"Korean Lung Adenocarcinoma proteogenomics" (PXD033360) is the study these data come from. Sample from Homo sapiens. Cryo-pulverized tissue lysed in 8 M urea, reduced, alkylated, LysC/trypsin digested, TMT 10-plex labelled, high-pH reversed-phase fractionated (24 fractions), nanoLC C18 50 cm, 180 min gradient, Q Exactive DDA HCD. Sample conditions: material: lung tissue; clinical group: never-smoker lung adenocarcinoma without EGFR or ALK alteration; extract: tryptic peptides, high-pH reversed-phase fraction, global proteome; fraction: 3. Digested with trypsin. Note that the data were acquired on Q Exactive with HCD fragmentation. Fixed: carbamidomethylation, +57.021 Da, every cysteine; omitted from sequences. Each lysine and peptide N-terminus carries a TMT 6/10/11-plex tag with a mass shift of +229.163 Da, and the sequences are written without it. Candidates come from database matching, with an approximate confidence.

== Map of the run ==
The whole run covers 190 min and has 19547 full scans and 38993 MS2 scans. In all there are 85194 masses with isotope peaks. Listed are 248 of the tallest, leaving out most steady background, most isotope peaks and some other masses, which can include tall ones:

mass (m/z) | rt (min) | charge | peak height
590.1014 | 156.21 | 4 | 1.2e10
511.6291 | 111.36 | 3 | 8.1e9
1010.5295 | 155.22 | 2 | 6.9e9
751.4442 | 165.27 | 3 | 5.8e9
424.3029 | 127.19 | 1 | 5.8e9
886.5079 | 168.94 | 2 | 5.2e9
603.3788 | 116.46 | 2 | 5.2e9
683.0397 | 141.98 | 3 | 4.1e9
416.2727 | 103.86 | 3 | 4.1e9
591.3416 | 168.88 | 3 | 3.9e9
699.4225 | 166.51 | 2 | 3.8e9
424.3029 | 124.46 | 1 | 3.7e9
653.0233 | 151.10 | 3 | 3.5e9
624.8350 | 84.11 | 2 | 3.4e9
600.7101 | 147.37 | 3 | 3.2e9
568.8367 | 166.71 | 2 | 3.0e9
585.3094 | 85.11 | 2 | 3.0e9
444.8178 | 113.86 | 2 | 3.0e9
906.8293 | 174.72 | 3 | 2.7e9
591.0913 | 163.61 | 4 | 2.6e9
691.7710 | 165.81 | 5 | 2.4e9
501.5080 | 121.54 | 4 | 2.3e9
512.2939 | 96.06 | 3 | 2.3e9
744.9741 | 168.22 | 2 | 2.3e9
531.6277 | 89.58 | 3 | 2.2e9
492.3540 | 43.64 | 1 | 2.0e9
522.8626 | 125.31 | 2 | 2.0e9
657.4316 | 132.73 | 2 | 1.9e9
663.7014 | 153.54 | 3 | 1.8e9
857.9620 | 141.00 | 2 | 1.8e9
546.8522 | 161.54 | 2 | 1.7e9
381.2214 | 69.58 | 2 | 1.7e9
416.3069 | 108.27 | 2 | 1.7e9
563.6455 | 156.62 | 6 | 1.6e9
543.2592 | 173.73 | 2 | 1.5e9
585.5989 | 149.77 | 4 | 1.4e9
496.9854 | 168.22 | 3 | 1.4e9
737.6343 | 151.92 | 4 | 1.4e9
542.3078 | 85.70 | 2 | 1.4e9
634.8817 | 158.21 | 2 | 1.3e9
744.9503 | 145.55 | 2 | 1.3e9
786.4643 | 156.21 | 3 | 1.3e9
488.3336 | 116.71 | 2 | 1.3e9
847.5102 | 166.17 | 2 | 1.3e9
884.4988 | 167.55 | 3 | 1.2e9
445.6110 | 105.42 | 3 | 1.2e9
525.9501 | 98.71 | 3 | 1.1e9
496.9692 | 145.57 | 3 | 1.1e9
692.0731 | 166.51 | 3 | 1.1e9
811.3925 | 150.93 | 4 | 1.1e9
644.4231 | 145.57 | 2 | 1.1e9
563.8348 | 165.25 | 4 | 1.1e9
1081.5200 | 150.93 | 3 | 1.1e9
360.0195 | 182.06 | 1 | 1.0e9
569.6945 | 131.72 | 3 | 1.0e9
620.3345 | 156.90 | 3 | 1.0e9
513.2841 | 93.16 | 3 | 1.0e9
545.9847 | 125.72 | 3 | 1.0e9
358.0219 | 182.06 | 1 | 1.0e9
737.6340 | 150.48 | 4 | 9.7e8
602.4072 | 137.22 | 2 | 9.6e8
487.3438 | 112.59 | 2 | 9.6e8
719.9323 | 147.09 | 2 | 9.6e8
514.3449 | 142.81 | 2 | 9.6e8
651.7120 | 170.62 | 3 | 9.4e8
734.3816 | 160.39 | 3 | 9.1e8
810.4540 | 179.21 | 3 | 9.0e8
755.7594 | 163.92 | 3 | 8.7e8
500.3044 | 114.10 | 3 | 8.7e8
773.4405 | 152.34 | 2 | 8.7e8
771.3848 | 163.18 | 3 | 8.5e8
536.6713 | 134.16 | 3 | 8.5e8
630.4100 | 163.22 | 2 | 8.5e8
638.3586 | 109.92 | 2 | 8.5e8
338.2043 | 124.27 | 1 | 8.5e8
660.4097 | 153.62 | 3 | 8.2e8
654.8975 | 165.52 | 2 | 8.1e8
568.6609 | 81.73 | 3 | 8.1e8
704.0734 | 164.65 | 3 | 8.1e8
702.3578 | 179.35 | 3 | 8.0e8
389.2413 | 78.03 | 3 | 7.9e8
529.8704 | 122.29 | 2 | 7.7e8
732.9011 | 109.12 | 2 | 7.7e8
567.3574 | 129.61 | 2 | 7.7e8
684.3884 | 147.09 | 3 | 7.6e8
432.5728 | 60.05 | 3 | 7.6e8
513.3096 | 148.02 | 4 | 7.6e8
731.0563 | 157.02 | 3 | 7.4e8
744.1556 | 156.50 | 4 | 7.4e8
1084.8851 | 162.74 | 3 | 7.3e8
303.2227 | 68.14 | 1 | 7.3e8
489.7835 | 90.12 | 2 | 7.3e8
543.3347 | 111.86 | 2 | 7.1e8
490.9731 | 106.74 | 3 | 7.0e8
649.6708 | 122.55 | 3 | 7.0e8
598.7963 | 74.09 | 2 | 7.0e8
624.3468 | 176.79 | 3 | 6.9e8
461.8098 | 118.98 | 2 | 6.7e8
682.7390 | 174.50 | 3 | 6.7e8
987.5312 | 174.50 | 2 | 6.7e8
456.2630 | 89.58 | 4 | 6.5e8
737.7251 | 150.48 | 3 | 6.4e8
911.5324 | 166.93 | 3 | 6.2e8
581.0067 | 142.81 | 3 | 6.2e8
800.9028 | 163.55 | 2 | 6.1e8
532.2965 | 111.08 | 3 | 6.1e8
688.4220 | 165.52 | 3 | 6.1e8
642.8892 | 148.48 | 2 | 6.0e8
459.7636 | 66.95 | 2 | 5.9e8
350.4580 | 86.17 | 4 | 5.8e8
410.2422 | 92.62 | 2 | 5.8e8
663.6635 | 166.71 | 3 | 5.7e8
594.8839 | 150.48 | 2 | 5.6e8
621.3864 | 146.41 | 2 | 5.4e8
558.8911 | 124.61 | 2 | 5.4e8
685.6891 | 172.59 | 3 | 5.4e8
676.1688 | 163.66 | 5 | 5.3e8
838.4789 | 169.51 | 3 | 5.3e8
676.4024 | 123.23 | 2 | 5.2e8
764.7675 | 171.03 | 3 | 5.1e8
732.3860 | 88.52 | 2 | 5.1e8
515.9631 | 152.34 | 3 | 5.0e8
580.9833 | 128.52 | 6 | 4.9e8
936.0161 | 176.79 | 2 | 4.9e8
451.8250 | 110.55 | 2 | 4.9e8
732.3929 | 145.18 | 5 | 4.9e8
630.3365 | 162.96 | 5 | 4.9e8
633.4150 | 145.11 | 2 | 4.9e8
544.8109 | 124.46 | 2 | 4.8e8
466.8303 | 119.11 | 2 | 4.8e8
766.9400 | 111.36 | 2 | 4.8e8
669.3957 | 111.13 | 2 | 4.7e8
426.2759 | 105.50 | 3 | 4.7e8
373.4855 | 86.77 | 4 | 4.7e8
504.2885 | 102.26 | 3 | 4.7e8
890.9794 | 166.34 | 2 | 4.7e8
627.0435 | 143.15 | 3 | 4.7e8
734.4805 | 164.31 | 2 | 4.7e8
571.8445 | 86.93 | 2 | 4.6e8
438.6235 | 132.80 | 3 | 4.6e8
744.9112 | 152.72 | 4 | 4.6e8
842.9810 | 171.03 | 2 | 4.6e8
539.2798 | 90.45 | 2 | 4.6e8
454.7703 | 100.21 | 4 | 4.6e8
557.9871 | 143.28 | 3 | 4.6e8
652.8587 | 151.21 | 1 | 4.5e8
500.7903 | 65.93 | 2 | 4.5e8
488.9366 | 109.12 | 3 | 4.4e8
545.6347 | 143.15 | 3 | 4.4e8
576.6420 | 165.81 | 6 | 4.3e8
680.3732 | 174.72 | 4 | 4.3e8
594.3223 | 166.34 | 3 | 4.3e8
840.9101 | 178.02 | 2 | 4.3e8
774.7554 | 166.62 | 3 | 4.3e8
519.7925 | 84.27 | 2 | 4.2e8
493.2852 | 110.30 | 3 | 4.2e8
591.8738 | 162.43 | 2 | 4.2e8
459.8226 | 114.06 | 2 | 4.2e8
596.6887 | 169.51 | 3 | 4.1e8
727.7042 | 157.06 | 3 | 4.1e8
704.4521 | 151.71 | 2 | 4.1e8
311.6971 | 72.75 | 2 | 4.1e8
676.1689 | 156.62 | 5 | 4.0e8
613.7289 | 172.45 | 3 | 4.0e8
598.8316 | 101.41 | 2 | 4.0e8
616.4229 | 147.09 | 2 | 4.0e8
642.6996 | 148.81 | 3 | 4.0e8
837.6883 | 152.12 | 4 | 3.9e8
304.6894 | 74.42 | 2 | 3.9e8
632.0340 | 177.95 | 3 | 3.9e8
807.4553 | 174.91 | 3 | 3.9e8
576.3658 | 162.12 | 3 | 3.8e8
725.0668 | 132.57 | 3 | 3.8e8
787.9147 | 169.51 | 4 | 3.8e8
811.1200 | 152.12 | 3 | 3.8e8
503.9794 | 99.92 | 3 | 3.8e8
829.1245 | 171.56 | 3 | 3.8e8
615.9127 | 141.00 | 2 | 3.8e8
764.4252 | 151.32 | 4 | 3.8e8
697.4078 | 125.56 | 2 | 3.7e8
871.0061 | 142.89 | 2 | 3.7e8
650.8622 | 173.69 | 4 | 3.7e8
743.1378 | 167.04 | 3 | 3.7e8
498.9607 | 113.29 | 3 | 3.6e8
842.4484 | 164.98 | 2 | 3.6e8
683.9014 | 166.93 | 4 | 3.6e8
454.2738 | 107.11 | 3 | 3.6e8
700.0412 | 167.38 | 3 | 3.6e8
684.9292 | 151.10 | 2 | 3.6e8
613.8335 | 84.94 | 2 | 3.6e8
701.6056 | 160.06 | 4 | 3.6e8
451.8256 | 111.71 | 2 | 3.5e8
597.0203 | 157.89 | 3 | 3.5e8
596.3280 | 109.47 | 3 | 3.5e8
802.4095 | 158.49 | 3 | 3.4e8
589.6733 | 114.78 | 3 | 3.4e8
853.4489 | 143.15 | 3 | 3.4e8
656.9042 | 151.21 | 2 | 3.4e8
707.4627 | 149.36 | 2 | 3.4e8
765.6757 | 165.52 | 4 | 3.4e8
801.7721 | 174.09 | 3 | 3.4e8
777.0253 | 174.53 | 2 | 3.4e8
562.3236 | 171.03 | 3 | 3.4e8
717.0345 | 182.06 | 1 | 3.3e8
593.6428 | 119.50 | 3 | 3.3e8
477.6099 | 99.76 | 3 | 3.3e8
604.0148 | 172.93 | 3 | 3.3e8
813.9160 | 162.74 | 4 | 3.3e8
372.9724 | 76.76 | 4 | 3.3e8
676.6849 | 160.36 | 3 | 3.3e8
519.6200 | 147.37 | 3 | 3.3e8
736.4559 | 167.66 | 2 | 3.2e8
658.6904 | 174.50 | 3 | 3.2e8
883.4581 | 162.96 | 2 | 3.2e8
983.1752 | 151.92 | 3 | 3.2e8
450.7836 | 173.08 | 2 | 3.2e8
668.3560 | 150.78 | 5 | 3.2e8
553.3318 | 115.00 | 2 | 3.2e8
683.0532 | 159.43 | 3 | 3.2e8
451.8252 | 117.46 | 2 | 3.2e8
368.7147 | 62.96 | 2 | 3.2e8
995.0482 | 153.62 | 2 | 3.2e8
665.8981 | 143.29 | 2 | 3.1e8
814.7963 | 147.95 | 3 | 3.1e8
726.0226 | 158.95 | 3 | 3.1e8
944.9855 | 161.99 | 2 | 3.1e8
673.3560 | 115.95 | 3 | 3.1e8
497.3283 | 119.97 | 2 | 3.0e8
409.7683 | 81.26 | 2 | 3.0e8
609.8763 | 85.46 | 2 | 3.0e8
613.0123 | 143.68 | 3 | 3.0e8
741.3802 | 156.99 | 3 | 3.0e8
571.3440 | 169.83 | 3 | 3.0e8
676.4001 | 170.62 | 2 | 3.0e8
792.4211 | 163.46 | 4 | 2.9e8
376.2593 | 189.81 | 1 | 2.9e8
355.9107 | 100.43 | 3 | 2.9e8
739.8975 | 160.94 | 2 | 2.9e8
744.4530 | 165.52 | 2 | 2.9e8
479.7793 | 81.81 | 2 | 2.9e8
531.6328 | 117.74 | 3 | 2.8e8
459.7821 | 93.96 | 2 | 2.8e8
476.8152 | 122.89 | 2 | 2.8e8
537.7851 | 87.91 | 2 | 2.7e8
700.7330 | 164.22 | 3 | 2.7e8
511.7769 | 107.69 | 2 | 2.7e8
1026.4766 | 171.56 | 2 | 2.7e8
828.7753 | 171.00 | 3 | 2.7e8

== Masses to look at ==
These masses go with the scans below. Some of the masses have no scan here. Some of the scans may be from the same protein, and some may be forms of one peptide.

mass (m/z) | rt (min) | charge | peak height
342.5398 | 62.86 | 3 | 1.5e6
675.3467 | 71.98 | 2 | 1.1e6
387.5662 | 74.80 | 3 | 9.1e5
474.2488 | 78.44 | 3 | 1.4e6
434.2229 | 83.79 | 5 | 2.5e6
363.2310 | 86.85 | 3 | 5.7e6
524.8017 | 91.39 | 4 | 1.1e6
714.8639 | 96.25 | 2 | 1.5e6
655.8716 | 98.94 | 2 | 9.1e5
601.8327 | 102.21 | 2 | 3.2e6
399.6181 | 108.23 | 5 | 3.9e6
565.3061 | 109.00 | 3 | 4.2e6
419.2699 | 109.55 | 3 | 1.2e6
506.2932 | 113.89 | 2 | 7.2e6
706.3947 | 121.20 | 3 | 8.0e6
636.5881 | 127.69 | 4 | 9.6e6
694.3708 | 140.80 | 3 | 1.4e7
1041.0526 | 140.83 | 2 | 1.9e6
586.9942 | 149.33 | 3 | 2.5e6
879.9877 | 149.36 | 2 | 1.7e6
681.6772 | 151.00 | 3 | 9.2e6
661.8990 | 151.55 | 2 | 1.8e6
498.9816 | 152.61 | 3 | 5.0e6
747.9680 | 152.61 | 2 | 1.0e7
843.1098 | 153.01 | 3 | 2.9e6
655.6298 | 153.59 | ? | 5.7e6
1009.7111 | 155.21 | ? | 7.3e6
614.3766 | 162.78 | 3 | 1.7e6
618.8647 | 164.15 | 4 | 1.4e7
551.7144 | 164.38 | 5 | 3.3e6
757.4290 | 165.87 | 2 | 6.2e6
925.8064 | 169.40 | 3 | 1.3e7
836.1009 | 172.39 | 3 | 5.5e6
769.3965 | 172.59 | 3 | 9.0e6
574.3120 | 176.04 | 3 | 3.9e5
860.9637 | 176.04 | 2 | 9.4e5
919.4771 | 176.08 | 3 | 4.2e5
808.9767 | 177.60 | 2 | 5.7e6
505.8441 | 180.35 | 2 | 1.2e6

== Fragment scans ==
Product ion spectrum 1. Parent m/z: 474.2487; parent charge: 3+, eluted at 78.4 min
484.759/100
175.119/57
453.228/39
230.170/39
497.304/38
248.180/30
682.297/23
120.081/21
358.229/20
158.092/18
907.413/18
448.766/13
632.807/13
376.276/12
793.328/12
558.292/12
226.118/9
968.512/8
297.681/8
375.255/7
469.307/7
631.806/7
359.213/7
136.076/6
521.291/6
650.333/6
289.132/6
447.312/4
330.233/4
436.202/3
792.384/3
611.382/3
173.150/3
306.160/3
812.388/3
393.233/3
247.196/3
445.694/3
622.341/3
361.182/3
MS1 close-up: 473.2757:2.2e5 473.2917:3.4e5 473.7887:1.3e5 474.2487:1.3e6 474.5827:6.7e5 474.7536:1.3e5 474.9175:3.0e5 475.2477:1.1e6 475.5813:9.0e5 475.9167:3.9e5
Peaks accounted for: 175.119 (y1), 306.160 (y2), 453.228 (y3), 682.297 (y6), 907.413 (y8), 358.229 (b1), 611.382 (b3), 968.512 (b7), 484.759 (b7++), 558.292 (b8++), 158.092 (y1-NH3), 289.132 (y2-NH3), 436.202 (y3-NH3), 793.328 (y7-NH3), 445.694 (y8-NH3++), 497.304 (b2-NH3), 297.681 (b3-NH3++), 330.233 (a1), 226.118 (int. PQ), 120.081 (imm(F)), 230.170 (whole tag)
Top hit: QRPQGGDFMR (99%)
From: NPC intracellular cholesterol transporter 1 (NPC1, O15118)

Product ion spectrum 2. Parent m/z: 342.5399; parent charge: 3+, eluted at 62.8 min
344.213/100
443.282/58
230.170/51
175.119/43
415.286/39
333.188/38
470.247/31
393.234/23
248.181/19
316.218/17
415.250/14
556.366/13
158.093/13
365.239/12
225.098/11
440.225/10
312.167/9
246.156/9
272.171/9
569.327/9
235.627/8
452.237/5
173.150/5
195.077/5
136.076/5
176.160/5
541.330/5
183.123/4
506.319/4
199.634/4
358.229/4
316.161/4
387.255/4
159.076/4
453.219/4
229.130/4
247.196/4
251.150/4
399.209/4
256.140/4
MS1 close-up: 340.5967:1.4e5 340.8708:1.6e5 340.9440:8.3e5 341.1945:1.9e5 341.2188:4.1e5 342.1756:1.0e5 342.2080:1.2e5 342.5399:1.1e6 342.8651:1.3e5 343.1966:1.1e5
Peaks accounted for: 175.119 (y1), 246.156 (y2), 333.188 (y3), 470.247 (y4), 235.627 (y4++), 344.213 (b1), 443.282 (b2), 556.366 (b3), 158.093 (y1-NH3), 229.130 (y2-NH3), 316.161 (y3-NH3), 452.237 (y4-H2O), 453.219 (y4-NH3), 316.218 (a1), 415.286 (a2), 159.076 (int. SA), 225.098 (int. HS), 251.150 (int. LH), 230.170 (whole tag)
Top hit: NVLHSAR (99%)
From: Fumarate hydratase, mitochondrial (FH, P07954)

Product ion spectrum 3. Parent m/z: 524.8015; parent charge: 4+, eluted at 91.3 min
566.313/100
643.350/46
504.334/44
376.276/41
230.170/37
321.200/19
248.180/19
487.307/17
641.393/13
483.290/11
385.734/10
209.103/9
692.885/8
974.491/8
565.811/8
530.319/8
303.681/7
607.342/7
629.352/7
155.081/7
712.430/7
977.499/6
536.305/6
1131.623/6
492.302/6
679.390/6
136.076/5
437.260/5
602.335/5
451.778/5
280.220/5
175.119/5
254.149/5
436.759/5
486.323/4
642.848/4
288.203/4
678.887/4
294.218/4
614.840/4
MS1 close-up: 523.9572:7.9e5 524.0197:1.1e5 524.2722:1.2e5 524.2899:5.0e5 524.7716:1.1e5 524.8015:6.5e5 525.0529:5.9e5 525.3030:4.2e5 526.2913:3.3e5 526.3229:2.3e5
Peaks accounted for: 376.276 (y1), 504.334 (y2), 641.393 (y3), 321.200 (y3++), 712.430 (y4), 483.290 (y7++), 294.218 (b1++), 451.778 (b3++), 1131.623 (b6), 566.313 (b6++), 614.840 (b7++), 643.350 (b8++), 692.885 (b9++), 486.323 (y2-H2O), 487.307 (y2-NH3), 155.081 (int. PG), 209.103 (int. AH), 254.149 (int. PGV), 230.170 (whole tag)
Top hit: KWEGGDPGVAHQK (99%)
From: Heat shock 70 kDa protein 12B (HSPA12B, Q96MM6)

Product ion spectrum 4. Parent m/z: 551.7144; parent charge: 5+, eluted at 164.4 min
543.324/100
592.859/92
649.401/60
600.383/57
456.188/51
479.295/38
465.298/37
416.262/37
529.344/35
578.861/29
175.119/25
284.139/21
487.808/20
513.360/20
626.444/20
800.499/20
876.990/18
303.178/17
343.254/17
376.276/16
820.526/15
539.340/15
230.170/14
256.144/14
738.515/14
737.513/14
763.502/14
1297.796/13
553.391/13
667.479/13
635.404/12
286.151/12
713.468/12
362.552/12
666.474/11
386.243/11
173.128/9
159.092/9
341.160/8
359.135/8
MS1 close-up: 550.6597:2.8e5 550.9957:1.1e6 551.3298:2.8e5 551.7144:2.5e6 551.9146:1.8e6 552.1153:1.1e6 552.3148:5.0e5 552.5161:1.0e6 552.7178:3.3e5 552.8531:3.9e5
Peaks accounted for: 175.119 (y1), 303.178 (y2), 416.262 (y3), 529.344 (y4), 600.383 (y5), 713.468 (y6), 800.499 (y7), 343.254 (b1), 513.360 (b3), 626.444 (b4), 763.502 (b5), 820.526 (b6), 479.295 (b7++), 543.324 (b8++), 362.552 (b8+++), 592.859 (b9++), 1297.796 (b10), 649.401 (b10++), 876.990 (b14++), 286.151 (y2-NH3), 256.144 (int. PW-CO), 284.139 (int. PW), 341.160 (int. PWG), 359.135 (int. WGD), 456.188 (int. PWGD), 159.092 (imm(W)), 230.170 (whole tag)
Top hit: IGLIHGHQVIPWGDMASLALLQR (99%)
From: Vacuolar protein sorting-associated protein 29 (VPS29, Q9UBQ0)

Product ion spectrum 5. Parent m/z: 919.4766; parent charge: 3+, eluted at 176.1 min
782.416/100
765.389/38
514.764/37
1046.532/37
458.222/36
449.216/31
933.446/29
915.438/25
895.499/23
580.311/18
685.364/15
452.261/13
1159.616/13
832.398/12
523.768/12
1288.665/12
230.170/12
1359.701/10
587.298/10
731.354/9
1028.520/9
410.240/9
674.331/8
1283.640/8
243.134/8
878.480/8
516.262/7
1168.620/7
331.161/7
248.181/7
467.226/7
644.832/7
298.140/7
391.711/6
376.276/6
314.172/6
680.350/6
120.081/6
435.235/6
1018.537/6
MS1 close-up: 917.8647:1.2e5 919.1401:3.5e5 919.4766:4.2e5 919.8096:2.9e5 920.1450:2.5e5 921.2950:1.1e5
Peaks accounted for: -
Top hit: no reliable match

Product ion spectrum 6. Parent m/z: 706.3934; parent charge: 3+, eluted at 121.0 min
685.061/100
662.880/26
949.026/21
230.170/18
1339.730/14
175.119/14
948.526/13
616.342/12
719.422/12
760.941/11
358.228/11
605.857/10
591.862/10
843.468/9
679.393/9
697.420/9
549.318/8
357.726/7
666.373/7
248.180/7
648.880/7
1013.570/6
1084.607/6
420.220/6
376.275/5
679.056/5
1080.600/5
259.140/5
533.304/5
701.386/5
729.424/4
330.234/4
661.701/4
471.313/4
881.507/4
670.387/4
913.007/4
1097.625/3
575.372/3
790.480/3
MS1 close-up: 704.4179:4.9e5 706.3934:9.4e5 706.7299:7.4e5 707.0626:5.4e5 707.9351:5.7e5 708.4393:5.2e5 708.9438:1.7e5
Peaks accounted for: 175.119 (y1), 420.220 (y4), 533.304 (y5), 358.228 (b1), 471.313 (b2), 357.726 (b4++), 1097.625 (b9), 549.318 (b9++), 605.857 (b10++), 662.880 (b11++), 719.422 (b12++), 259.140 (y2-NH3), 616.342 (y6-CH4SO), 729.424 (y7-CH4SO), 843.468 (y8-CH4SO), 1013.570 (y10-CH4SO), 1084.607 (y11-CH4SO), 1339.730 (y14-CH4SO), 697.420 (b4-NH3), 881.507 (b6-NH3), 1080.600 (b9-NH3), 330.234 (a1), 685.061 (parent-CH4SO+++), 230.170 (whole tag)
Top hit: QISRPSAAGINLM[+15.9949]IGSTR (99%)
From: ATP-dependent RNA helicase A (DHX9, Q08211)

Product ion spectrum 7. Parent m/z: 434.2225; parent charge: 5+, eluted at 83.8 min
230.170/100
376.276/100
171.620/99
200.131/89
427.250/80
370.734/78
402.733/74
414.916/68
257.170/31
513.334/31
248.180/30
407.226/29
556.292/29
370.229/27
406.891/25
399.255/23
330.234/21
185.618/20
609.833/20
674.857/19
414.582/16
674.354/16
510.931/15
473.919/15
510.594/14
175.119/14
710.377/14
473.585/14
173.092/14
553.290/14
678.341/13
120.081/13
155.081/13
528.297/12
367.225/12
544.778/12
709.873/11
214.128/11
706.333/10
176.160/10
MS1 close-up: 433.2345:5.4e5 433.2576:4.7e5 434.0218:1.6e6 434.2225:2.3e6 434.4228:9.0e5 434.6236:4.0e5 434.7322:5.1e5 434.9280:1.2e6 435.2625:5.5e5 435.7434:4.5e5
Peaks accounted for: 376.276 (y1), 513.334 (y2), 257.170 (y2++), 553.290 (y6++), 609.833 (y7++), 406.891 (y7+++), 674.354 (y8++), 709.873 (y9++), 473.585 (y9+++), 544.778 (y6-NH3++), 370.229 (b2-CH4SO), 427.250 (b3-CH4SO), 556.292 (b4-CH4SO), 120.081 (imm(F)), 230.170 (whole tag), 407.226 (y7+++ iso1), 473.919 (y9+++ iso1), 674.857 (y8++ iso1), 710.377 (y9++ iso1)
Top hit: M[+15.9949]GGEEAEIRFCEHK (90%)
From: ATP-dependent RNA helicase A (DHX9, Q08211)

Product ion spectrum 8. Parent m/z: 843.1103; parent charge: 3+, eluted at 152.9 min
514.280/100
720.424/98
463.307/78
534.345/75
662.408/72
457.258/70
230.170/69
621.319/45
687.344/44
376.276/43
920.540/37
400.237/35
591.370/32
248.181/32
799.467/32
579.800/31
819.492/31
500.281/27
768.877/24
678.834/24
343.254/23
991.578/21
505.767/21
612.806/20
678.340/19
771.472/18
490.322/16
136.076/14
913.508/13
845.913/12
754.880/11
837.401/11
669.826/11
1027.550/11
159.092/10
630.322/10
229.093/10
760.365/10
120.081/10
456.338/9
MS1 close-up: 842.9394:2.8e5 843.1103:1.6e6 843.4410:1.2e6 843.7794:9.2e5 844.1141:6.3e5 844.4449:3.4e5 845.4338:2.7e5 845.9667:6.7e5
Peaks accounted for: 376.276 (y1), 463.307 (y2), 534.345 (y3), 720.424 (y4), 819.492 (y5), 920.540 (y6), 991.578 (y7), 343.254 (b1), 490.322 (b2), 591.370 (b3), 662.408 (b4), 799.467 (b5), 400.237 (b5++), 913.508 (b6), 457.258 (b6++), 1027.550 (b7), 514.280 (b7++), 579.800 (b8++), 630.322 (b9++), 687.344 (b10++), 768.877 (b11++), 505.767 (b7-NH3++), 621.319 (b9-H2O++), 678.340 (b10-H2O++), 678.834 (b10-NH3++), 760.365 (b11-NH3++), 845.913 (b13-H2O++), 771.472 (a5), 229.093 (int. NN), 120.081 (imm(F)), 136.076 (imm(Y)), 159.092 (imm(W)), 230.170 (whole tag)
Top hit: LFTAHNNMTNYATVWASK (99%)
From: ATP-dependent RNA helicase A (DHX9, Q08211)

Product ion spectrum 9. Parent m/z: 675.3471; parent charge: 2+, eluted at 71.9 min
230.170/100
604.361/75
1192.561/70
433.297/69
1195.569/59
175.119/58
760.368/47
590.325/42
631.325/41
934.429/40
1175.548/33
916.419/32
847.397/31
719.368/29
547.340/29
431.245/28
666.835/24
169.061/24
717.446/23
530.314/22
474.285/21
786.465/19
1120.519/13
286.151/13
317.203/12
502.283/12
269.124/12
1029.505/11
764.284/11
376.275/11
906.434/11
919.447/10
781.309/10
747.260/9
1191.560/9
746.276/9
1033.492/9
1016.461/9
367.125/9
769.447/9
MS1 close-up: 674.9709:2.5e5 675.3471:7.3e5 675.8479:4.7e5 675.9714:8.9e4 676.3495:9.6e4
Peaks accounted for: 175.119 (y1), 590.325 (y5), 719.368 (y6), 919.447 (y8), 1033.492 (y9), 317.203 (b1), 431.245 (b2), 502.283 (b3), 631.325 (b4), 760.368 (b5), 847.397 (b6), 934.429 (b7), 286.151 (y2-NH3), 1016.461 (y9-NH3), 916.419 (b7-H2O), 1029.505 (b8-H2O), 474.285 (a3), 906.434 (a7), 666.835 (parent-NH3++), 230.170 (whole tag)
Top hit: SNAEESSLQR (99%)
From: DCN1-like protein 3 (DCUN1D3, Q8IWE4)

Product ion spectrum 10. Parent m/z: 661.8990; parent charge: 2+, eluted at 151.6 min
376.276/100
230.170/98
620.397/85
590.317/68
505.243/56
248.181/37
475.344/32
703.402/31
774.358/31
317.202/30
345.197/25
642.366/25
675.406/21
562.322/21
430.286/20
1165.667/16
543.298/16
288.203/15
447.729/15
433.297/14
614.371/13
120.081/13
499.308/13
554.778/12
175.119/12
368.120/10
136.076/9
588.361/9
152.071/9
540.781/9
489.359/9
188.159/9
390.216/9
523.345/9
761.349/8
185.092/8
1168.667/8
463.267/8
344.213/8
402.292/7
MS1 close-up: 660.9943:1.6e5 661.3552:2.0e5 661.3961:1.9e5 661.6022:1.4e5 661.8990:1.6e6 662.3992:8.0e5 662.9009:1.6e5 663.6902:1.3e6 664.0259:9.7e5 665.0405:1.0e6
Peaks accounted for: 376.276 (y1), 523.345 (y2), 620.397 (y3), 317.202 (b1), 430.286 (b2), 590.317 (b3), 703.402 (b4), 402.292 (a2), 562.322 (a3), 675.406 (a4), 120.081 (imm(F)), 230.170 (whole tag)
Top hit: SLCIPFK (80%)

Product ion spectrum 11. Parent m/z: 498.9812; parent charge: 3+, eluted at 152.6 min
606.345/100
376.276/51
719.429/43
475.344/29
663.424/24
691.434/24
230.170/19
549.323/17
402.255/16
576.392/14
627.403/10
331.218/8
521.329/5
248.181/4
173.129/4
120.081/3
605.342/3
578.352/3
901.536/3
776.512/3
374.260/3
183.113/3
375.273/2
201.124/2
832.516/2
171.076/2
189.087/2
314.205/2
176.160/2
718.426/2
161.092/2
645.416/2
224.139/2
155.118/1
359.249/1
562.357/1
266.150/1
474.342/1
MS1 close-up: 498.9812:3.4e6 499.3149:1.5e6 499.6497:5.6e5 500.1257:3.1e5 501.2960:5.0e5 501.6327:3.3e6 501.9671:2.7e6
Peaks accounted for: 376.276 (y1), 475.344 (y2), 576.392 (y3), 663.424 (y4), 776.512 (y5), 331.218 (b1), 402.255 (b2), 549.323 (b3), 606.345 (b4), 719.429 (b5), 832.516 (b6), 359.249 (y1-NH3), 645.416 (y4-H2O), 901.536 (b7-H2O), 374.260 (a2), 521.329 (a3), 578.352 (a4), 691.434 (a5), 161.092 (int. ST-CO), 171.076 (int. ST-H2O), 173.129 (int. IS-CO), 183.113 (int. IS-H2O), 189.087 (int. ST), 201.124 (int. IS), 314.205 (int. IIS), 120.081 (imm(F)), 230.170 (whole tag)
Top hit: TAFGIISTVK (99%)
From: Ribonuclease P protein subunit p30 (RPP30, P78346)

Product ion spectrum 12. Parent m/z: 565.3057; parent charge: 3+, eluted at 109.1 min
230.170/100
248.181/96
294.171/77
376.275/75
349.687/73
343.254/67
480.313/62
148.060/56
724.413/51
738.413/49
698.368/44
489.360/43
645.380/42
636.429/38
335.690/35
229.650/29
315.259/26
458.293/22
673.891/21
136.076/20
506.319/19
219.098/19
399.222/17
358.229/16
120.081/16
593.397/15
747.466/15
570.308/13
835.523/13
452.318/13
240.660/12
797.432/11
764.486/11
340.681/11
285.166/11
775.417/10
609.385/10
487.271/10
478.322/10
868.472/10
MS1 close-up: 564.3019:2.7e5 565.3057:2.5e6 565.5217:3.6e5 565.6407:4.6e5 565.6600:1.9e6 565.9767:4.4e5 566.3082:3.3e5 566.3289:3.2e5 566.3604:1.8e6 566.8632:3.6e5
Peaks accounted for: 148.060 (y1), 219.098 (y2), 343.254 (b1), 480.313 (b2), 240.660 (b2++), 593.397 (b3), 645.380 (b9++), 673.891 (b10++), 738.413 (b11++), 315.259 (a1), 452.318 (a2), 230.170 (whole tag)
Top hit: LHLLSRPQDGEAE (99%)
From: Nurim (NRM, Q8IXM6)

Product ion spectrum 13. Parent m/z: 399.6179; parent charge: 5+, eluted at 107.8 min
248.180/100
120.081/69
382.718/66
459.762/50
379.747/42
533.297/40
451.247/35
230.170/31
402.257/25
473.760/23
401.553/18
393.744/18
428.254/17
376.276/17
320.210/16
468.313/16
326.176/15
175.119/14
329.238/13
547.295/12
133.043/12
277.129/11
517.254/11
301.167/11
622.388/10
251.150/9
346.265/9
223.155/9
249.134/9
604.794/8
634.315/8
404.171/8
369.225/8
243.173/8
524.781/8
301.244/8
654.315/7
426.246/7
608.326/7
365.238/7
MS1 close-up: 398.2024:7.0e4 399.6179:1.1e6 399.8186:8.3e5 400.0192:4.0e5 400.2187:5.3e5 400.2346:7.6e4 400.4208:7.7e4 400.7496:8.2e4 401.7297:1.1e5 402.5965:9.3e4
Peaks accounted for: 175.119 (y1), 402.257 (y3), 329.238 (b1), 243.173 (b2++), 320.210 (b4++), 393.744 (b5++), 473.760 (b6++), 547.295 (b7++), 468.313 (b2-NH3), 622.388 (b4-NH3), 301.244 (a1), 404.171 (int. CSR), 517.254 (int. LCSR), 120.081 (imm(F)), 133.043 (imm(C(cam))), 230.170 (whole tag)
Top hit: VRPGFCFHLCSRAR selected as M+2 (90%)
From: ATP-dependent RNA helicase A (DHX9, Q08211)

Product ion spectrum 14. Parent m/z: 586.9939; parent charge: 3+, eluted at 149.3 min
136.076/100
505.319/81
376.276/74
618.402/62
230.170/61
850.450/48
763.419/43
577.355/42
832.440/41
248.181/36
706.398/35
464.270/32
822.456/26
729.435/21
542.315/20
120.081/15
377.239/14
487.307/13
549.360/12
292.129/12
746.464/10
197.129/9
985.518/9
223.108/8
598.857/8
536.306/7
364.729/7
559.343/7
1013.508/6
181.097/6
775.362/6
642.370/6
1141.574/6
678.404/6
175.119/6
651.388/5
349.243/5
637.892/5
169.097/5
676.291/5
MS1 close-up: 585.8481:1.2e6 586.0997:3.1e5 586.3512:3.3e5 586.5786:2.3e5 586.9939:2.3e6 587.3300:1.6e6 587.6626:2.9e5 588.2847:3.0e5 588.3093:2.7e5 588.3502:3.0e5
Peaks accounted for: 376.276 (y1), 505.319 (y2), 618.402 (y3), 746.464 (y4), 377.239 (b1), 464.270 (b2), 577.355 (b3), 706.398 (b4), 763.419 (b5), 850.450 (b6), 1013.508 (b7), 1141.574 (b8), 487.307 (y2-H2O), 729.435 (y4-NH3), 364.729 (y4-H2O++), 559.343 (b3-H2O), 832.440 (b6-H2O), 349.243 (a1), 549.360 (a3), 678.404 (a4), 822.456 (a6), 985.518 (a7), 292.129 (int. YQ), 120.081 (imm(F)), 136.076 (imm(Y)), 230.170 (whole tag)
Top hit: FSIEGSYQLEK (99%)
From: Plasma serine protease inhibitor (SERPINA5, P05154)

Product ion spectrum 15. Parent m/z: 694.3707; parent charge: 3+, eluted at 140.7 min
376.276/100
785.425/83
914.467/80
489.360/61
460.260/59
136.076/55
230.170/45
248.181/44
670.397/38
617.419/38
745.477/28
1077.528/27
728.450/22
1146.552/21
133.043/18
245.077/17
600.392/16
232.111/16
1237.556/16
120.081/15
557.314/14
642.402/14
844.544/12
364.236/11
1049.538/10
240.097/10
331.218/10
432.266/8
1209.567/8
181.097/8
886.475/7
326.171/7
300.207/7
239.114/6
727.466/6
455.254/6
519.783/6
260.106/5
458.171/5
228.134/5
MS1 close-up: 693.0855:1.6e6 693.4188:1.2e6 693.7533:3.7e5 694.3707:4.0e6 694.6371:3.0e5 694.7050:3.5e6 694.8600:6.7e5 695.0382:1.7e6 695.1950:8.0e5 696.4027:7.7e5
Peaks accounted for: 376.276 (y1), 489.360 (y2), 617.419 (y3), 745.477 (y4), 844.544 (y5), 331.218 (b1), 460.260 (b2), 557.314 (b3), 670.397 (b4), 785.425 (b5), 914.467 (b6), 1077.528 (b7), 1237.556 (b8), 600.392 (y3-NH3), 727.466 (y4-H2O), 728.450 (y4-NH3), 432.266 (a2), 642.402 (a4), 886.475 (a6), 1049.538 (a7), 1209.567 (a8), 228.134 (int. VQ), 232.111 (int. CV-CO), 245.077 (int. DE), 260.106 (int. CV), 326.171 (int. PID), 133.043 (imm(C(cam))), 136.076 (imm(Y)), 230.170 (whole tag)
Top hit: TEPIDEYCVQQLK (99%)
From: Heat shock protein HSP 90-beta (HSP90AB1, P08238) (or a close relative)

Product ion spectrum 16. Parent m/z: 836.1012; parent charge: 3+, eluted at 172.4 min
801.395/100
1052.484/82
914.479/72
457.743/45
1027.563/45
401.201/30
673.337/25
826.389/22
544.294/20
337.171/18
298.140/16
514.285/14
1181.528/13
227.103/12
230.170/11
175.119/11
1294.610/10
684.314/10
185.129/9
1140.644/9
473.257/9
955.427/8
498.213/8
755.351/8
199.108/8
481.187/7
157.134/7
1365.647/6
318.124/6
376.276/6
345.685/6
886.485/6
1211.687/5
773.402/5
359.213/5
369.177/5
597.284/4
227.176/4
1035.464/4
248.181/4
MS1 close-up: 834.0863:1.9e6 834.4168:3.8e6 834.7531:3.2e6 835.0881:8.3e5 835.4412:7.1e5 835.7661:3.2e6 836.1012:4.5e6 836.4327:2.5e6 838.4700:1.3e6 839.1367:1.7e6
Peaks accounted for: 175.119 (y1), 498.213 (y3), 597.284 (y4), 684.314 (y5), 755.351 (y6), 826.389 (y7), 955.427 (y8), 1052.484 (y9), 1181.528 (y10), 1294.610 (y11), 1365.647 (y12), 359.213 (b1), 473.257 (b2), 544.294 (b3), 673.337 (b4), 801.395 (b5), 914.479 (b6), 1027.563 (b7), 1140.644 (b8), 1211.687 (b9), 318.124 (y2-NH3), 481.187 (y3-NH3), 369.177 (y6-H2O++), 1035.464 (y9-NH3), 773.402 (a5), 886.485 (a6), 157.134 (int. IA-CO), 185.129 (int. IA), 199.108 (int. EP-CO), 227.103 (int. EP), 227.176 (int. LL), 298.140 (int. PEA), 230.170 (whole tag)
Top hit: ENAEQLLIALEPEAASVYCR selected as M+1 (99%)
From: Heat shock 70 kDa protein 12B (HSPA12B, Q96MM6)

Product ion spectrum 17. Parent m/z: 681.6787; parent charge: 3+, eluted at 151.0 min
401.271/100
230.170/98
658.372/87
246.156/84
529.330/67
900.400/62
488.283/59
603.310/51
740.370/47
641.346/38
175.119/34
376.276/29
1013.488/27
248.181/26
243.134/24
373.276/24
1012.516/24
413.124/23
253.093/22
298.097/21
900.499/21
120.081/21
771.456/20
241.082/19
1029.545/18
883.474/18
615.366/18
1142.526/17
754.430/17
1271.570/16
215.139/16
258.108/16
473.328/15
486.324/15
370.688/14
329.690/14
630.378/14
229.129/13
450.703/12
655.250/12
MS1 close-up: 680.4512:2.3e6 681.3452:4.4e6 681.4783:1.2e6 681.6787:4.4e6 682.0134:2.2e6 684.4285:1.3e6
Peaks accounted for: -
Top hit: none found

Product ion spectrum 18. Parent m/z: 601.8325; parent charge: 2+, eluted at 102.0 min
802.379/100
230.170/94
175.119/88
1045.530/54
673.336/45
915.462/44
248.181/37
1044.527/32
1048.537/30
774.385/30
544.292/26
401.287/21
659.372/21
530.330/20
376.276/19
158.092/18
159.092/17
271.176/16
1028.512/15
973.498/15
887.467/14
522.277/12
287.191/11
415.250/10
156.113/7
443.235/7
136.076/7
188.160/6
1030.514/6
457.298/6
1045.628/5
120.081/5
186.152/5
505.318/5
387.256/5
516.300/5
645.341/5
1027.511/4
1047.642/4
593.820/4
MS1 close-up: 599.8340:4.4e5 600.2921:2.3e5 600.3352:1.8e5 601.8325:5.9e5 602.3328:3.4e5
Peaks accounted for: 175.119 (y1), 401.287 (y3), 530.330 (y4), 659.372 (y5), 287.191 (b1), 415.250 (b2), 544.292 (b3), 673.336 (b4), 802.379 (b5), 915.462 (b6), 158.092 (y1-NH3), 271.176 (y2-NH3), 387.256 (a2), 516.300 (a3), 645.341 (a4), 774.385 (a5), 887.467 (a6), 230.170 (whole tag)
Top hit: GQEEELLR (99%)
From: Transcription elongation factor A protein 3 (TCEA3, O75764)

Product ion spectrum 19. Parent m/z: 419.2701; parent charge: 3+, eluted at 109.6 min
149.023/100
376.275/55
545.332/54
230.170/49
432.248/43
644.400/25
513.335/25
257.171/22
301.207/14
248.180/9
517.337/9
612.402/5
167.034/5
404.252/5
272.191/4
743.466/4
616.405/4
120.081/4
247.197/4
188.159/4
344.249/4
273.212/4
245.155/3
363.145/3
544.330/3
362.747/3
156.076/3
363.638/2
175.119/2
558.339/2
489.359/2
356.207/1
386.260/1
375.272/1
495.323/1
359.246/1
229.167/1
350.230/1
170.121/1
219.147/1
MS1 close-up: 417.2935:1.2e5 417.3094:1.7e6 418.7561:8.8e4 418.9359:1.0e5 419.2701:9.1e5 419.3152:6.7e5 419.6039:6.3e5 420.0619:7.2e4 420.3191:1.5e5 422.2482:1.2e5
Peaks accounted for: 376.275 (y1), 513.335 (y2), 257.171 (y2++), 612.402 (y3), 301.207 (b1), 432.248 (b2), 545.332 (b3), 644.400 (b4), 743.466 (b5), 359.246 (y1-NH3), 495.323 (y2-H2O), 273.212 (a1), 404.252 (a2), 517.337 (a3), 616.405 (a4), 230.170 (whole tag)
Top hit: AMLVVHK (99%)
From: UDP-GlcNAc:betaGal beta-1,3-N-acetylglucosaminyltransferase 7 (B3GNT7, Q8NFL0)

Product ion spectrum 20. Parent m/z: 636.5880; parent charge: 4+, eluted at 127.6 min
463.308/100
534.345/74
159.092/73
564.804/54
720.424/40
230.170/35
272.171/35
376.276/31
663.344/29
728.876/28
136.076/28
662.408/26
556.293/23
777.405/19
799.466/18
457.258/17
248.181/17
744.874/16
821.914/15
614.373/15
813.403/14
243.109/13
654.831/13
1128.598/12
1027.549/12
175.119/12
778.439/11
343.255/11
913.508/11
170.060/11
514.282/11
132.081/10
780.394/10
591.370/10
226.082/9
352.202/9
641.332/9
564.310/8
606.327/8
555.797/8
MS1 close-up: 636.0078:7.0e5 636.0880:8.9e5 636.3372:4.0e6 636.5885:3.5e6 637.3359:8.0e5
Against scan 8, this peptide measures about 16.01 Da heavier. Recurring here: that scan's b6, b6++, b7, b7++, y1, y2, y3 and y4.
Peaks accounted for: 376.276 (y1), 463.308 (y2), 534.345 (y3), 720.424 (y4), 343.255 (b1), 591.370 (b3), 662.408 (b4), 799.466 (b5), 913.508 (b6), 457.258 (b6++), 1027.549 (b7), 514.282 (b7++), 352.202 (y4-NH3++), 136.076 (imm(Y)), 159.092 (imm(W)), 230.170 (whole tag)
Top hit: LFTAHNNM[+15.9949]TNYATVWASK (90%)
From: ATP-dependent RNA helicase A (DHX9, Q08211)

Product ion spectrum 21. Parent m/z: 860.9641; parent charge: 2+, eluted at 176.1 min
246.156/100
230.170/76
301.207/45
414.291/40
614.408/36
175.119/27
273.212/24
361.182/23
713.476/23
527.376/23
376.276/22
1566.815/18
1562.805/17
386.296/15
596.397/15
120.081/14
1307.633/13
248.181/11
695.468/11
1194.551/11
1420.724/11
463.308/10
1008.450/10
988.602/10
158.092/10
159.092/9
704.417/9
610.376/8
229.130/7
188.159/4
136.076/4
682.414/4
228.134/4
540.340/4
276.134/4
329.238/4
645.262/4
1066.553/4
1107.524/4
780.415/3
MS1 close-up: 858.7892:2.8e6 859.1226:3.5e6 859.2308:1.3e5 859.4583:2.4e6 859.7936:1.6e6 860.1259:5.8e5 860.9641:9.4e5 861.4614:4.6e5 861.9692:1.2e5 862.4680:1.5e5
Peaks accounted for: 175.119 (y1), 246.156 (y2), 361.182 (y3), 1008.450 (y8), 1107.524 (y9), 1194.551 (y10), 1307.633 (y11), 1420.724 (y12), 301.207 (b1), 414.291 (b2), 527.376 (b3), 614.408 (b4), 713.476 (b5), 988.602 (b7), 158.092 (y1-NH3), 229.130 (y2-NH3), 645.262 (y5-NH3), 596.397 (b4-H2O), 695.468 (b5-H2O), 273.212 (a1), 386.296 (a2), 276.134 (int. FQ), 120.081 (imm(F)), 159.092 (imm(W)), 230.170 (whole tag)
Top hit: ALLSVFQAWDDAR (99%)
From: ATP-dependent RNA helicase A (DHX9, Q08211)

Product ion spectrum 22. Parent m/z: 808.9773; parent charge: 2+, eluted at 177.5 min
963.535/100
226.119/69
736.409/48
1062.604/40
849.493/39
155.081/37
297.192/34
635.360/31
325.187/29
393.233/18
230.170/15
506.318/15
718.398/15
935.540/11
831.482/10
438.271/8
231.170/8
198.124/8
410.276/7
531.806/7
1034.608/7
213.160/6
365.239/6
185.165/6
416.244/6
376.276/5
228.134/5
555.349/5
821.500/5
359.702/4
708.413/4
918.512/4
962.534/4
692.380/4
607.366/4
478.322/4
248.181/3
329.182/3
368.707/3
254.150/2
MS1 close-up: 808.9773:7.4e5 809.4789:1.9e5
Peaks accounted for: 231.170 (y2), 555.349 (y6), 393.233 (b1), 506.318 (b2), 635.360 (b3), 736.409 (b4), 849.493 (b5), 963.535 (b6), 1062.604 (b7), 213.160 (y2-H2O), 718.398 (b4-H2O), 831.482 (b5-H2O), 365.239 (a1), 478.322 (a2), 607.366 (a3), 708.413 (a4), 821.500 (a5), 935.540 (a6), 1034.608 (a7), 155.081 (int. PG), 226.119 (int. PGA), 228.134 (int. LN), 254.150 (int. VPG), 325.187 (int. VPGA), 329.182 (int. TLN), 438.271 (int. PGAVL), 230.170 (whole tag)
Top hit: YIETLNVPGAVLV (99%)
From: ATP-dependent RNA helicase A (DHX9, Q08211)

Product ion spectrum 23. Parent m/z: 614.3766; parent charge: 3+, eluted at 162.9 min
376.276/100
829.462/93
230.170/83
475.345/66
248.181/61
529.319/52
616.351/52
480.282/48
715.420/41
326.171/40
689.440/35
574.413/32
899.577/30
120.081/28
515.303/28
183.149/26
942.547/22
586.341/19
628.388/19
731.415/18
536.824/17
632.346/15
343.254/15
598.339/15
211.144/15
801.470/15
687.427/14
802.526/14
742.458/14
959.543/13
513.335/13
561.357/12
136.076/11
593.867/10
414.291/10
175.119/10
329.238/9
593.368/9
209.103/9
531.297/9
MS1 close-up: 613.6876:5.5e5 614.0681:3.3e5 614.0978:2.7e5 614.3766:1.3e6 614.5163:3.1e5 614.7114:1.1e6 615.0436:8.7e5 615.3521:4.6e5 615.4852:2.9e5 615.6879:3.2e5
Peaks accounted for: 376.276 (y1), 475.345 (y2), 574.413 (y3), 689.440 (y4), 802.526 (y5), 899.577 (y6), 343.254 (b1), 414.291 (b2), 529.319 (b3), 616.351 (b4), 715.420 (b5), 829.462 (b6), 942.547 (b7), 598.339 (b4-H2O), 687.427 (a5), 801.470 (a6), 183.149 (int. LP-CO), 211.144 (int. LP), 326.171 (int. PLD), 230.170 (whole tag)
Top hit: IADSVNLPLDVVK (99%)
From: Zinc finger E-box-binding homeobox 1 (ZEB1, P37275)

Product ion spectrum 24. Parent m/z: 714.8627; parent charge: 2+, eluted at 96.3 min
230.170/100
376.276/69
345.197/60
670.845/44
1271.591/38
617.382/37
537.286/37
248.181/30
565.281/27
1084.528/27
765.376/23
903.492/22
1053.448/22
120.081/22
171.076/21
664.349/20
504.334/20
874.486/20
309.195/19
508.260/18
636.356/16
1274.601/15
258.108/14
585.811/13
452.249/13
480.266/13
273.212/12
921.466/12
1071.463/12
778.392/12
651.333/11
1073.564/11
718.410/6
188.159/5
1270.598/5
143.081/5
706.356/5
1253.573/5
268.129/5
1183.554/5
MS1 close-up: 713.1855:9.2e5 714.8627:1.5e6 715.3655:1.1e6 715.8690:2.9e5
Peaks accounted for: 376.276 (y1), 651.333 (y3), 765.376 (y4), 921.466 (y6), 1084.528 (y7), 345.197 (b1), 508.260 (b2), 565.281 (b3), 664.349 (b4), 778.392 (b5), 1053.448 (b7), 480.266 (a2), 537.286 (a3), 636.356 (a4), 706.356 (parent-NH3++), 230.170 (whole tag)
Top hit: DYGVNCDK (99%)
From: Transcription elongation factor A protein 3 (TCEA3, O75764)

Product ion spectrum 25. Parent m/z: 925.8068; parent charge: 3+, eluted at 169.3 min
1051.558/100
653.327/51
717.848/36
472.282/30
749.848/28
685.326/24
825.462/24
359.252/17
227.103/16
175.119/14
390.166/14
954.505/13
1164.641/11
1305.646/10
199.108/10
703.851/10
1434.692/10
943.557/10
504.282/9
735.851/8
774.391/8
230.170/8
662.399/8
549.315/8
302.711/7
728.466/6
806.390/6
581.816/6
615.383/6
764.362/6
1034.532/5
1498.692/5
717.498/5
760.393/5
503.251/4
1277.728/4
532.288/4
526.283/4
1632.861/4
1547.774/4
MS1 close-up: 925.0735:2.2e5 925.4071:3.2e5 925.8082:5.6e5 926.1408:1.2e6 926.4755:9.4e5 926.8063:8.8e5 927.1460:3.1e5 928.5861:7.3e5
Peaks accounted for: 175.119 (y1), 549.315 (y4), 662.399 (y5), 825.462 (y6), 954.505 (y7), 1051.558 (y8), 526.283 (y8++), 1164.641 (y9), 1277.728 (y10), 764.362 (y18+++), 504.282 (b6++), 685.326 (b9++), 1498.692 (b10), 749.848 (b10++), 806.390 (b11++), 532.288 (y4-NH3), 1034.532 (y8-NH3), 615.383 (b3-NH3), 728.466 (b4-NH3), 943.557 (b6-CH4SO), 1305.646 (b9-CH4SO), 1434.692 (b10-CH4SO), 1547.774 (b11-CH4SO), 199.108 (int. PE-CO), 227.103 (int. PE), 390.166 (int. PEY), 503.251 (int. IPEY), 230.170 (whole tag)
Top hit: RVFIM[+15.9949]DSCDELIPEYLNFIR (99%)
From: Heat shock protein HSP 90-beta (HSP90AB1, P08238)

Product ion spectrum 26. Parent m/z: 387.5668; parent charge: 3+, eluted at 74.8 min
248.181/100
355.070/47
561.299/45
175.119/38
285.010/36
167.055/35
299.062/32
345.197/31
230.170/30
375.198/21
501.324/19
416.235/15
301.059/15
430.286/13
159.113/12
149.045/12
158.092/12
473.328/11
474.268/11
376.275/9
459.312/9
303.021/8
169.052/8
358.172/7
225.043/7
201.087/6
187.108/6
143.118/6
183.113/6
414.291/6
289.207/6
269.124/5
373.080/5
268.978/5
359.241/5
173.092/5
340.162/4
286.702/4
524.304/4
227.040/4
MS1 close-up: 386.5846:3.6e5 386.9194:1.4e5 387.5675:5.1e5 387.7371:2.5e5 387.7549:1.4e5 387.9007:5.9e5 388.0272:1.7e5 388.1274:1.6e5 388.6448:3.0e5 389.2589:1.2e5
Peaks accounted for: 175.119 (y1), 375.198 (y3), 474.268 (y4), 561.299 (y5), 430.286 (b2), 501.324 (b3), 158.092 (y1-NH3), 358.172 (y3-NH3), 473.328 (a3), 230.170 (whole tag)
Top hit: ISAVSVAER (99%)
From: ATP-dependent RNA helicase A (DHX9, Q08211)

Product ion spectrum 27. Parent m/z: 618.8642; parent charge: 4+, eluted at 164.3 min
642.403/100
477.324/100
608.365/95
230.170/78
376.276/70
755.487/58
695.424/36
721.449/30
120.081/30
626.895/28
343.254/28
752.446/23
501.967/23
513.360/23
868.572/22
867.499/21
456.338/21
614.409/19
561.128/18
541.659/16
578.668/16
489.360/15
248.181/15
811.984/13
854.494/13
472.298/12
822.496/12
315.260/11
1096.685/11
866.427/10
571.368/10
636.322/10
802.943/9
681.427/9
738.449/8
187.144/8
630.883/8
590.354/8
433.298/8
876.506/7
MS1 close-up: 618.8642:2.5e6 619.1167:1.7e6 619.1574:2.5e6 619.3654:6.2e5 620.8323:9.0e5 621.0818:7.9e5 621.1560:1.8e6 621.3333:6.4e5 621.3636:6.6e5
Peaks accounted for: 376.276 (y1), 477.324 (y2), 608.365 (y3), 721.449 (y4), 822.496 (y5), 802.943 (y11++), 343.254 (b1), 456.338 (b2), 513.360 (b3), 642.403 (b4), 755.487 (b5), 868.572 (b6), 1096.685 (b8), 626.895 (b9++), 695.424 (b10++), 752.446 (b11++), 501.967 (b11+++), 876.506 (b13++), 590.354 (y3-H2O), 867.499 (b13-H2O++), 315.260 (a1), 614.409 (a4), 120.081 (imm(F)), 230.170 (whole tag)
Top hit: LLGELLLDRHNFTIMTK (99%)
From: Calcium-binding protein 39 (CAB39, Q9Y376)

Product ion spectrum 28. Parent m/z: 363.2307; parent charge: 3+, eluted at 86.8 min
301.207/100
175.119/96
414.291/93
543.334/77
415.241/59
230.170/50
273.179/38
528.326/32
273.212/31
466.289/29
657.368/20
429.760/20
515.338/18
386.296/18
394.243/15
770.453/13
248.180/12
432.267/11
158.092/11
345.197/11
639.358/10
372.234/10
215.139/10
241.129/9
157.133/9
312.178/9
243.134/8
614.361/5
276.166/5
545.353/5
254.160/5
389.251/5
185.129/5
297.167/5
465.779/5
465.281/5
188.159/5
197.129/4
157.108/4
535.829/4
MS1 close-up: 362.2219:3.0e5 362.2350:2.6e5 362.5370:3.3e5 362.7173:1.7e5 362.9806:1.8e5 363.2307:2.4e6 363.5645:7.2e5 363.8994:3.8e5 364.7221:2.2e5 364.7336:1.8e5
Peaks accounted for: 175.119 (y1), 432.267 (y3), 545.353 (y4), 273.179 (y4++), 394.243 (y6++), 301.207 (b1), 414.291 (b2), 543.334 (b3), 157.108 (y1-H2O), 158.092 (y1-NH3), 415.241 (y3-NH3), 528.326 (y4-NH3), 657.368 (y5-NH3), 770.453 (y6-NH3), 273.212 (a1), 386.296 (a2), 515.338 (a3), 197.129 (int. LT-H2O), 215.139 (int. LT), 243.134 (int. LE), 230.170 (whole tag)
Top hit: ALELTRR (98%)
From: Importin-7 (IPO7, O95373) (or a close relative)

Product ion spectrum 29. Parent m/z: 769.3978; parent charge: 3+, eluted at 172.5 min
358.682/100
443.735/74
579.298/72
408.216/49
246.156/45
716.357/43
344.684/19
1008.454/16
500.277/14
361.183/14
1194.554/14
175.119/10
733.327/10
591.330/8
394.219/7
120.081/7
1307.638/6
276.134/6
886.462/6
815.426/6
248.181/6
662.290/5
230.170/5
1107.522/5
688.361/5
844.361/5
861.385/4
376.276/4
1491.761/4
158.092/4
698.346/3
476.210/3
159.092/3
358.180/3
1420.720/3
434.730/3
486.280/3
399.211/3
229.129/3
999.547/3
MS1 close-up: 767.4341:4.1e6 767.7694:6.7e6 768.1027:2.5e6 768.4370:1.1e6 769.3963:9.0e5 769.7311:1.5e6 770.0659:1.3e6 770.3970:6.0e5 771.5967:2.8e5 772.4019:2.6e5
Relative to scan 21, the neutral mass is about 585.26 Da heavier. Recurring here: that scan's y1, y2, y3, y8, y9, y10, y11 and y12. Moved by the same mass: scan 21's b1 to 886.462 (b6 here), b2 to 999.547 (b7 here).
Peaks accounted for: 175.119 (y1), 246.156 (y2), 361.183 (y3), 476.210 (y4), 662.290 (y5), 733.327 (y6), 861.385 (y7), 1008.454 (y8), 1107.522 (y9), 1194.554 (y10), 1307.638 (y11), 1420.720 (y12), 1491.761 (y13), 579.298 (b3), 716.357 (b4), 358.682 (b4++), 815.426 (b5), 408.216 (b5++), 886.462 (b6), 443.735 (b6++), 999.547 (b7), 500.277 (b7++), 158.092 (y1-NH3), 229.129 (y2-NH3), 844.361 (y7-NH3), 698.346 (b4-H2O), 399.211 (b5-H2O++), 434.730 (b6-H2O++), 591.330 (b9-H2O++), 688.361 (a4), 276.134 (int. FQ), 120.081 (imm(F)), 159.092 (imm(W)), 230.170 (whole tag)
Top hit: FSDHVALLSVFQAWDDAR (99%)
From: ATP-dependent RNA helicase A (DHX9, Q08211)

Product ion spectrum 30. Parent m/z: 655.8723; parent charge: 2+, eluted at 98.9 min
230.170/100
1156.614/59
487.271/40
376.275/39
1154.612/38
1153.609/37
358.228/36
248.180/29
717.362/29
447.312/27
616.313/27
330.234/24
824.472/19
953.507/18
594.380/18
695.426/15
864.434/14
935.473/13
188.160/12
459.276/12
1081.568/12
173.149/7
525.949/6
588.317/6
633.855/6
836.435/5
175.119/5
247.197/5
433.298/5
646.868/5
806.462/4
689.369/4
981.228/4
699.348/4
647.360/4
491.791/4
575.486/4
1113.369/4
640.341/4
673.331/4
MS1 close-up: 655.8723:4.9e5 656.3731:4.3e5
Peaks accounted for: 376.275 (y1), 447.312 (y2), 594.380 (y3), 695.426 (y4), 824.472 (y5), 953.507 (y6), 358.228 (b1), 487.271 (b2), 616.313 (b3), 717.362 (b4), 864.434 (b5), 935.473 (b6), 806.462 (y5-H2O), 699.348 (b4-H2O), 330.234 (a1), 459.276 (a2), 588.317 (a3), 689.369 (a4), 836.435 (a5), 646.868 (parent-H2O++), 647.360 (parent-NH3++), 230.170 (whole tag)
Top hit: QEETFAK (99%)
From: DNA repair protein complementing XP-C cells (XPC, Q01831)

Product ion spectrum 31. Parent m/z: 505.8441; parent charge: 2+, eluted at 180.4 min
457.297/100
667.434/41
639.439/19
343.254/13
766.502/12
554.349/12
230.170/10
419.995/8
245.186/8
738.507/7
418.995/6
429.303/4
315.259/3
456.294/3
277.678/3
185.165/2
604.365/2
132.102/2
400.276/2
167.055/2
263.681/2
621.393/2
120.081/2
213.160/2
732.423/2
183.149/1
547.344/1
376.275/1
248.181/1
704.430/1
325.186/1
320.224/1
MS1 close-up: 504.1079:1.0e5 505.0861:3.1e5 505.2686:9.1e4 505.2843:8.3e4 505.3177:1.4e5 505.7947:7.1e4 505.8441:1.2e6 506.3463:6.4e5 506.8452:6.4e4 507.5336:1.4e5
Peaks accounted for: 132.102 (y1), 245.186 (y2), 343.254 (b1), 457.297 (b2), 554.349 (b3), 667.434 (b4), 766.502 (b5), 315.259 (a1), 429.303 (a2), 639.439 (a4), 738.507 (a5), 185.165 (int. LV-CO), 213.160 (int. LV), 325.186 (int. NPL), 230.170 (whole tag)
Top hit: LNPLVLL (90%); LNPIVLL (5%)
The I/L forms fit the peaks equally well.
From: RelA-associated inhibitor (PPP1R13L, Q8WUF5) (or a close relative)

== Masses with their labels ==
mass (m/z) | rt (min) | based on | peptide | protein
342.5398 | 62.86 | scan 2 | NVLHSAR | FH
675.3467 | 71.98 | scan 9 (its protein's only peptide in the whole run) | SNAEESSLQR | DCUN1D3 (rests on one peptide)
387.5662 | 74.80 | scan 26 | ISAVSVAER | DHX9
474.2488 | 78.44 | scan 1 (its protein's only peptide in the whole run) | QRPQGGDFMR | NPC1 (rests on one peptide)
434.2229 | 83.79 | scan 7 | M[+15.9949]GGEEAEIRFCEHK | DHX9
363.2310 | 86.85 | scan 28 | ALELTRR | IPO7 (or a close relative)
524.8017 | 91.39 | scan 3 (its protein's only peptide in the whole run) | KWEGGDPGVAHQK | HSPA12B (rests on one peptide)
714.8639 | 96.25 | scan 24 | DYGVNCDK | TCEA3
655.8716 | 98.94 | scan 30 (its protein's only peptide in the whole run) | QEETFAK | XPC (rests on one peptide)
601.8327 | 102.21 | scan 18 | GQEEELLR | TCEA3
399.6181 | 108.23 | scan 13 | VRPGFCFHLCSRAR selected as M+2 | DHX9
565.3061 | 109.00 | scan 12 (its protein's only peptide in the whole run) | LHLLSRPQDGEAE | NRM (rests on one peptide)
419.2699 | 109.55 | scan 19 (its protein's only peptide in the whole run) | AMLVVHK | B3GNT7 (rests on one peptide)
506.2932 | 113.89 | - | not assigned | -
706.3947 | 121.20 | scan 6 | QISRPSAAGINLM[+15.9949]IGSTR | DHX9
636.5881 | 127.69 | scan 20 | LFTAHNNM[+15.9949]TNYATVWASK | DHX9
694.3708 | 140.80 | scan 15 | TEPIDEYCVQQLK | HSP90AB1 (or a close relative)
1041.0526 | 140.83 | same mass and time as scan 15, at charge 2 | TEPIDEYCVQQLK | HSP90AB1 (or a close relative)
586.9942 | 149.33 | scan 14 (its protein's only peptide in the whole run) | FSIEGSYQLEK | SERPINA5 (rests on one peptide)
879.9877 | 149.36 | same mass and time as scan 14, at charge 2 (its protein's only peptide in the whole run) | FSIEGSYQLEK | SERPINA5 (rests on one peptide)
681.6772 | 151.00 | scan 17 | not assigned | -
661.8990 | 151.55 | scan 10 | SLCIPFK (uncertain) | -
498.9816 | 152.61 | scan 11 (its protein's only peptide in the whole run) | TAFGIISTVK | RPP30 (rests on one peptide)
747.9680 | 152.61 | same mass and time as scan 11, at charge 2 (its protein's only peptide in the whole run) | TAFGIISTVK | RPP30 (rests on one peptide)
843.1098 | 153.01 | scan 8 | LFTAHNNMTNYATVWASK | DHX9
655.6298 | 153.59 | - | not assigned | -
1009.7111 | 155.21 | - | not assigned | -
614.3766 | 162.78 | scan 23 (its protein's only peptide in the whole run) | IADSVNLPLDVVK | ZEB1 (rests on one peptide)
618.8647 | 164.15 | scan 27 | LLGELLLDRHNFTIMTK | CAB39
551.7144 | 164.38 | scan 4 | IGLIHGHQVIPWGDMASLALLQR | VPS29
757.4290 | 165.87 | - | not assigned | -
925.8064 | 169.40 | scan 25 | RVFIM[+15.9949]DSCDELIPEYLNFIR | HSP90AB1
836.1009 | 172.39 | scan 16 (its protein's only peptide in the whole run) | ENAEQLLIALEPEAASVYCR selected as M+1 | HSPA12B (rests on one peptide)
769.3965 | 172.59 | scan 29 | FSDHVALLSVFQAWDDAR | DHX9
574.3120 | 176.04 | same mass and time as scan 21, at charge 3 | ALLSVFQAWDDAR | DHX9
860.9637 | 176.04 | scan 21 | ALLSVFQAWDDAR | DHX9
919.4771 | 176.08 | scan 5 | not assigned | -
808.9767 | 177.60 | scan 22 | YIETLNVPGAVLV | DHX9
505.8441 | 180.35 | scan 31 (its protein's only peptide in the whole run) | LNPLVLL | PPP1R13L (or a close relative) (rests on one peptide)

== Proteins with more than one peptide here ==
- Scans 3 and 16: 2 peptides of Heat shock 70 kDa protein 12B (HSPA12B, Q96MM6). These scans cover residues 90-102 and 232-251 of its 686 residues.
- Scans 6, 7, 8, 13, 20, 21, 22, 26 and 29: 8 peptides of ATP-dependent RNA helicase A (DHX9, Q08211). These scans cover residues 448-456, 643-655, 738-755, 768-781, 912-943 and 1137-1154 of its 1270 residues.
- Scans 15 and 25: 2 peptides of Heat shock protein HSP 90-beta (HSP90AB1, P08238). These scans cover residues 359-378 and 514-526 of its 724 residues. 1 of the peptides could also come from a close relative.
- Scans 18 and 24: 2 peptides of Transcription elongation factor A protein 3 (TCEA3, O75764). These scans cover residues 2-9 and 207-214 of its 348 residues.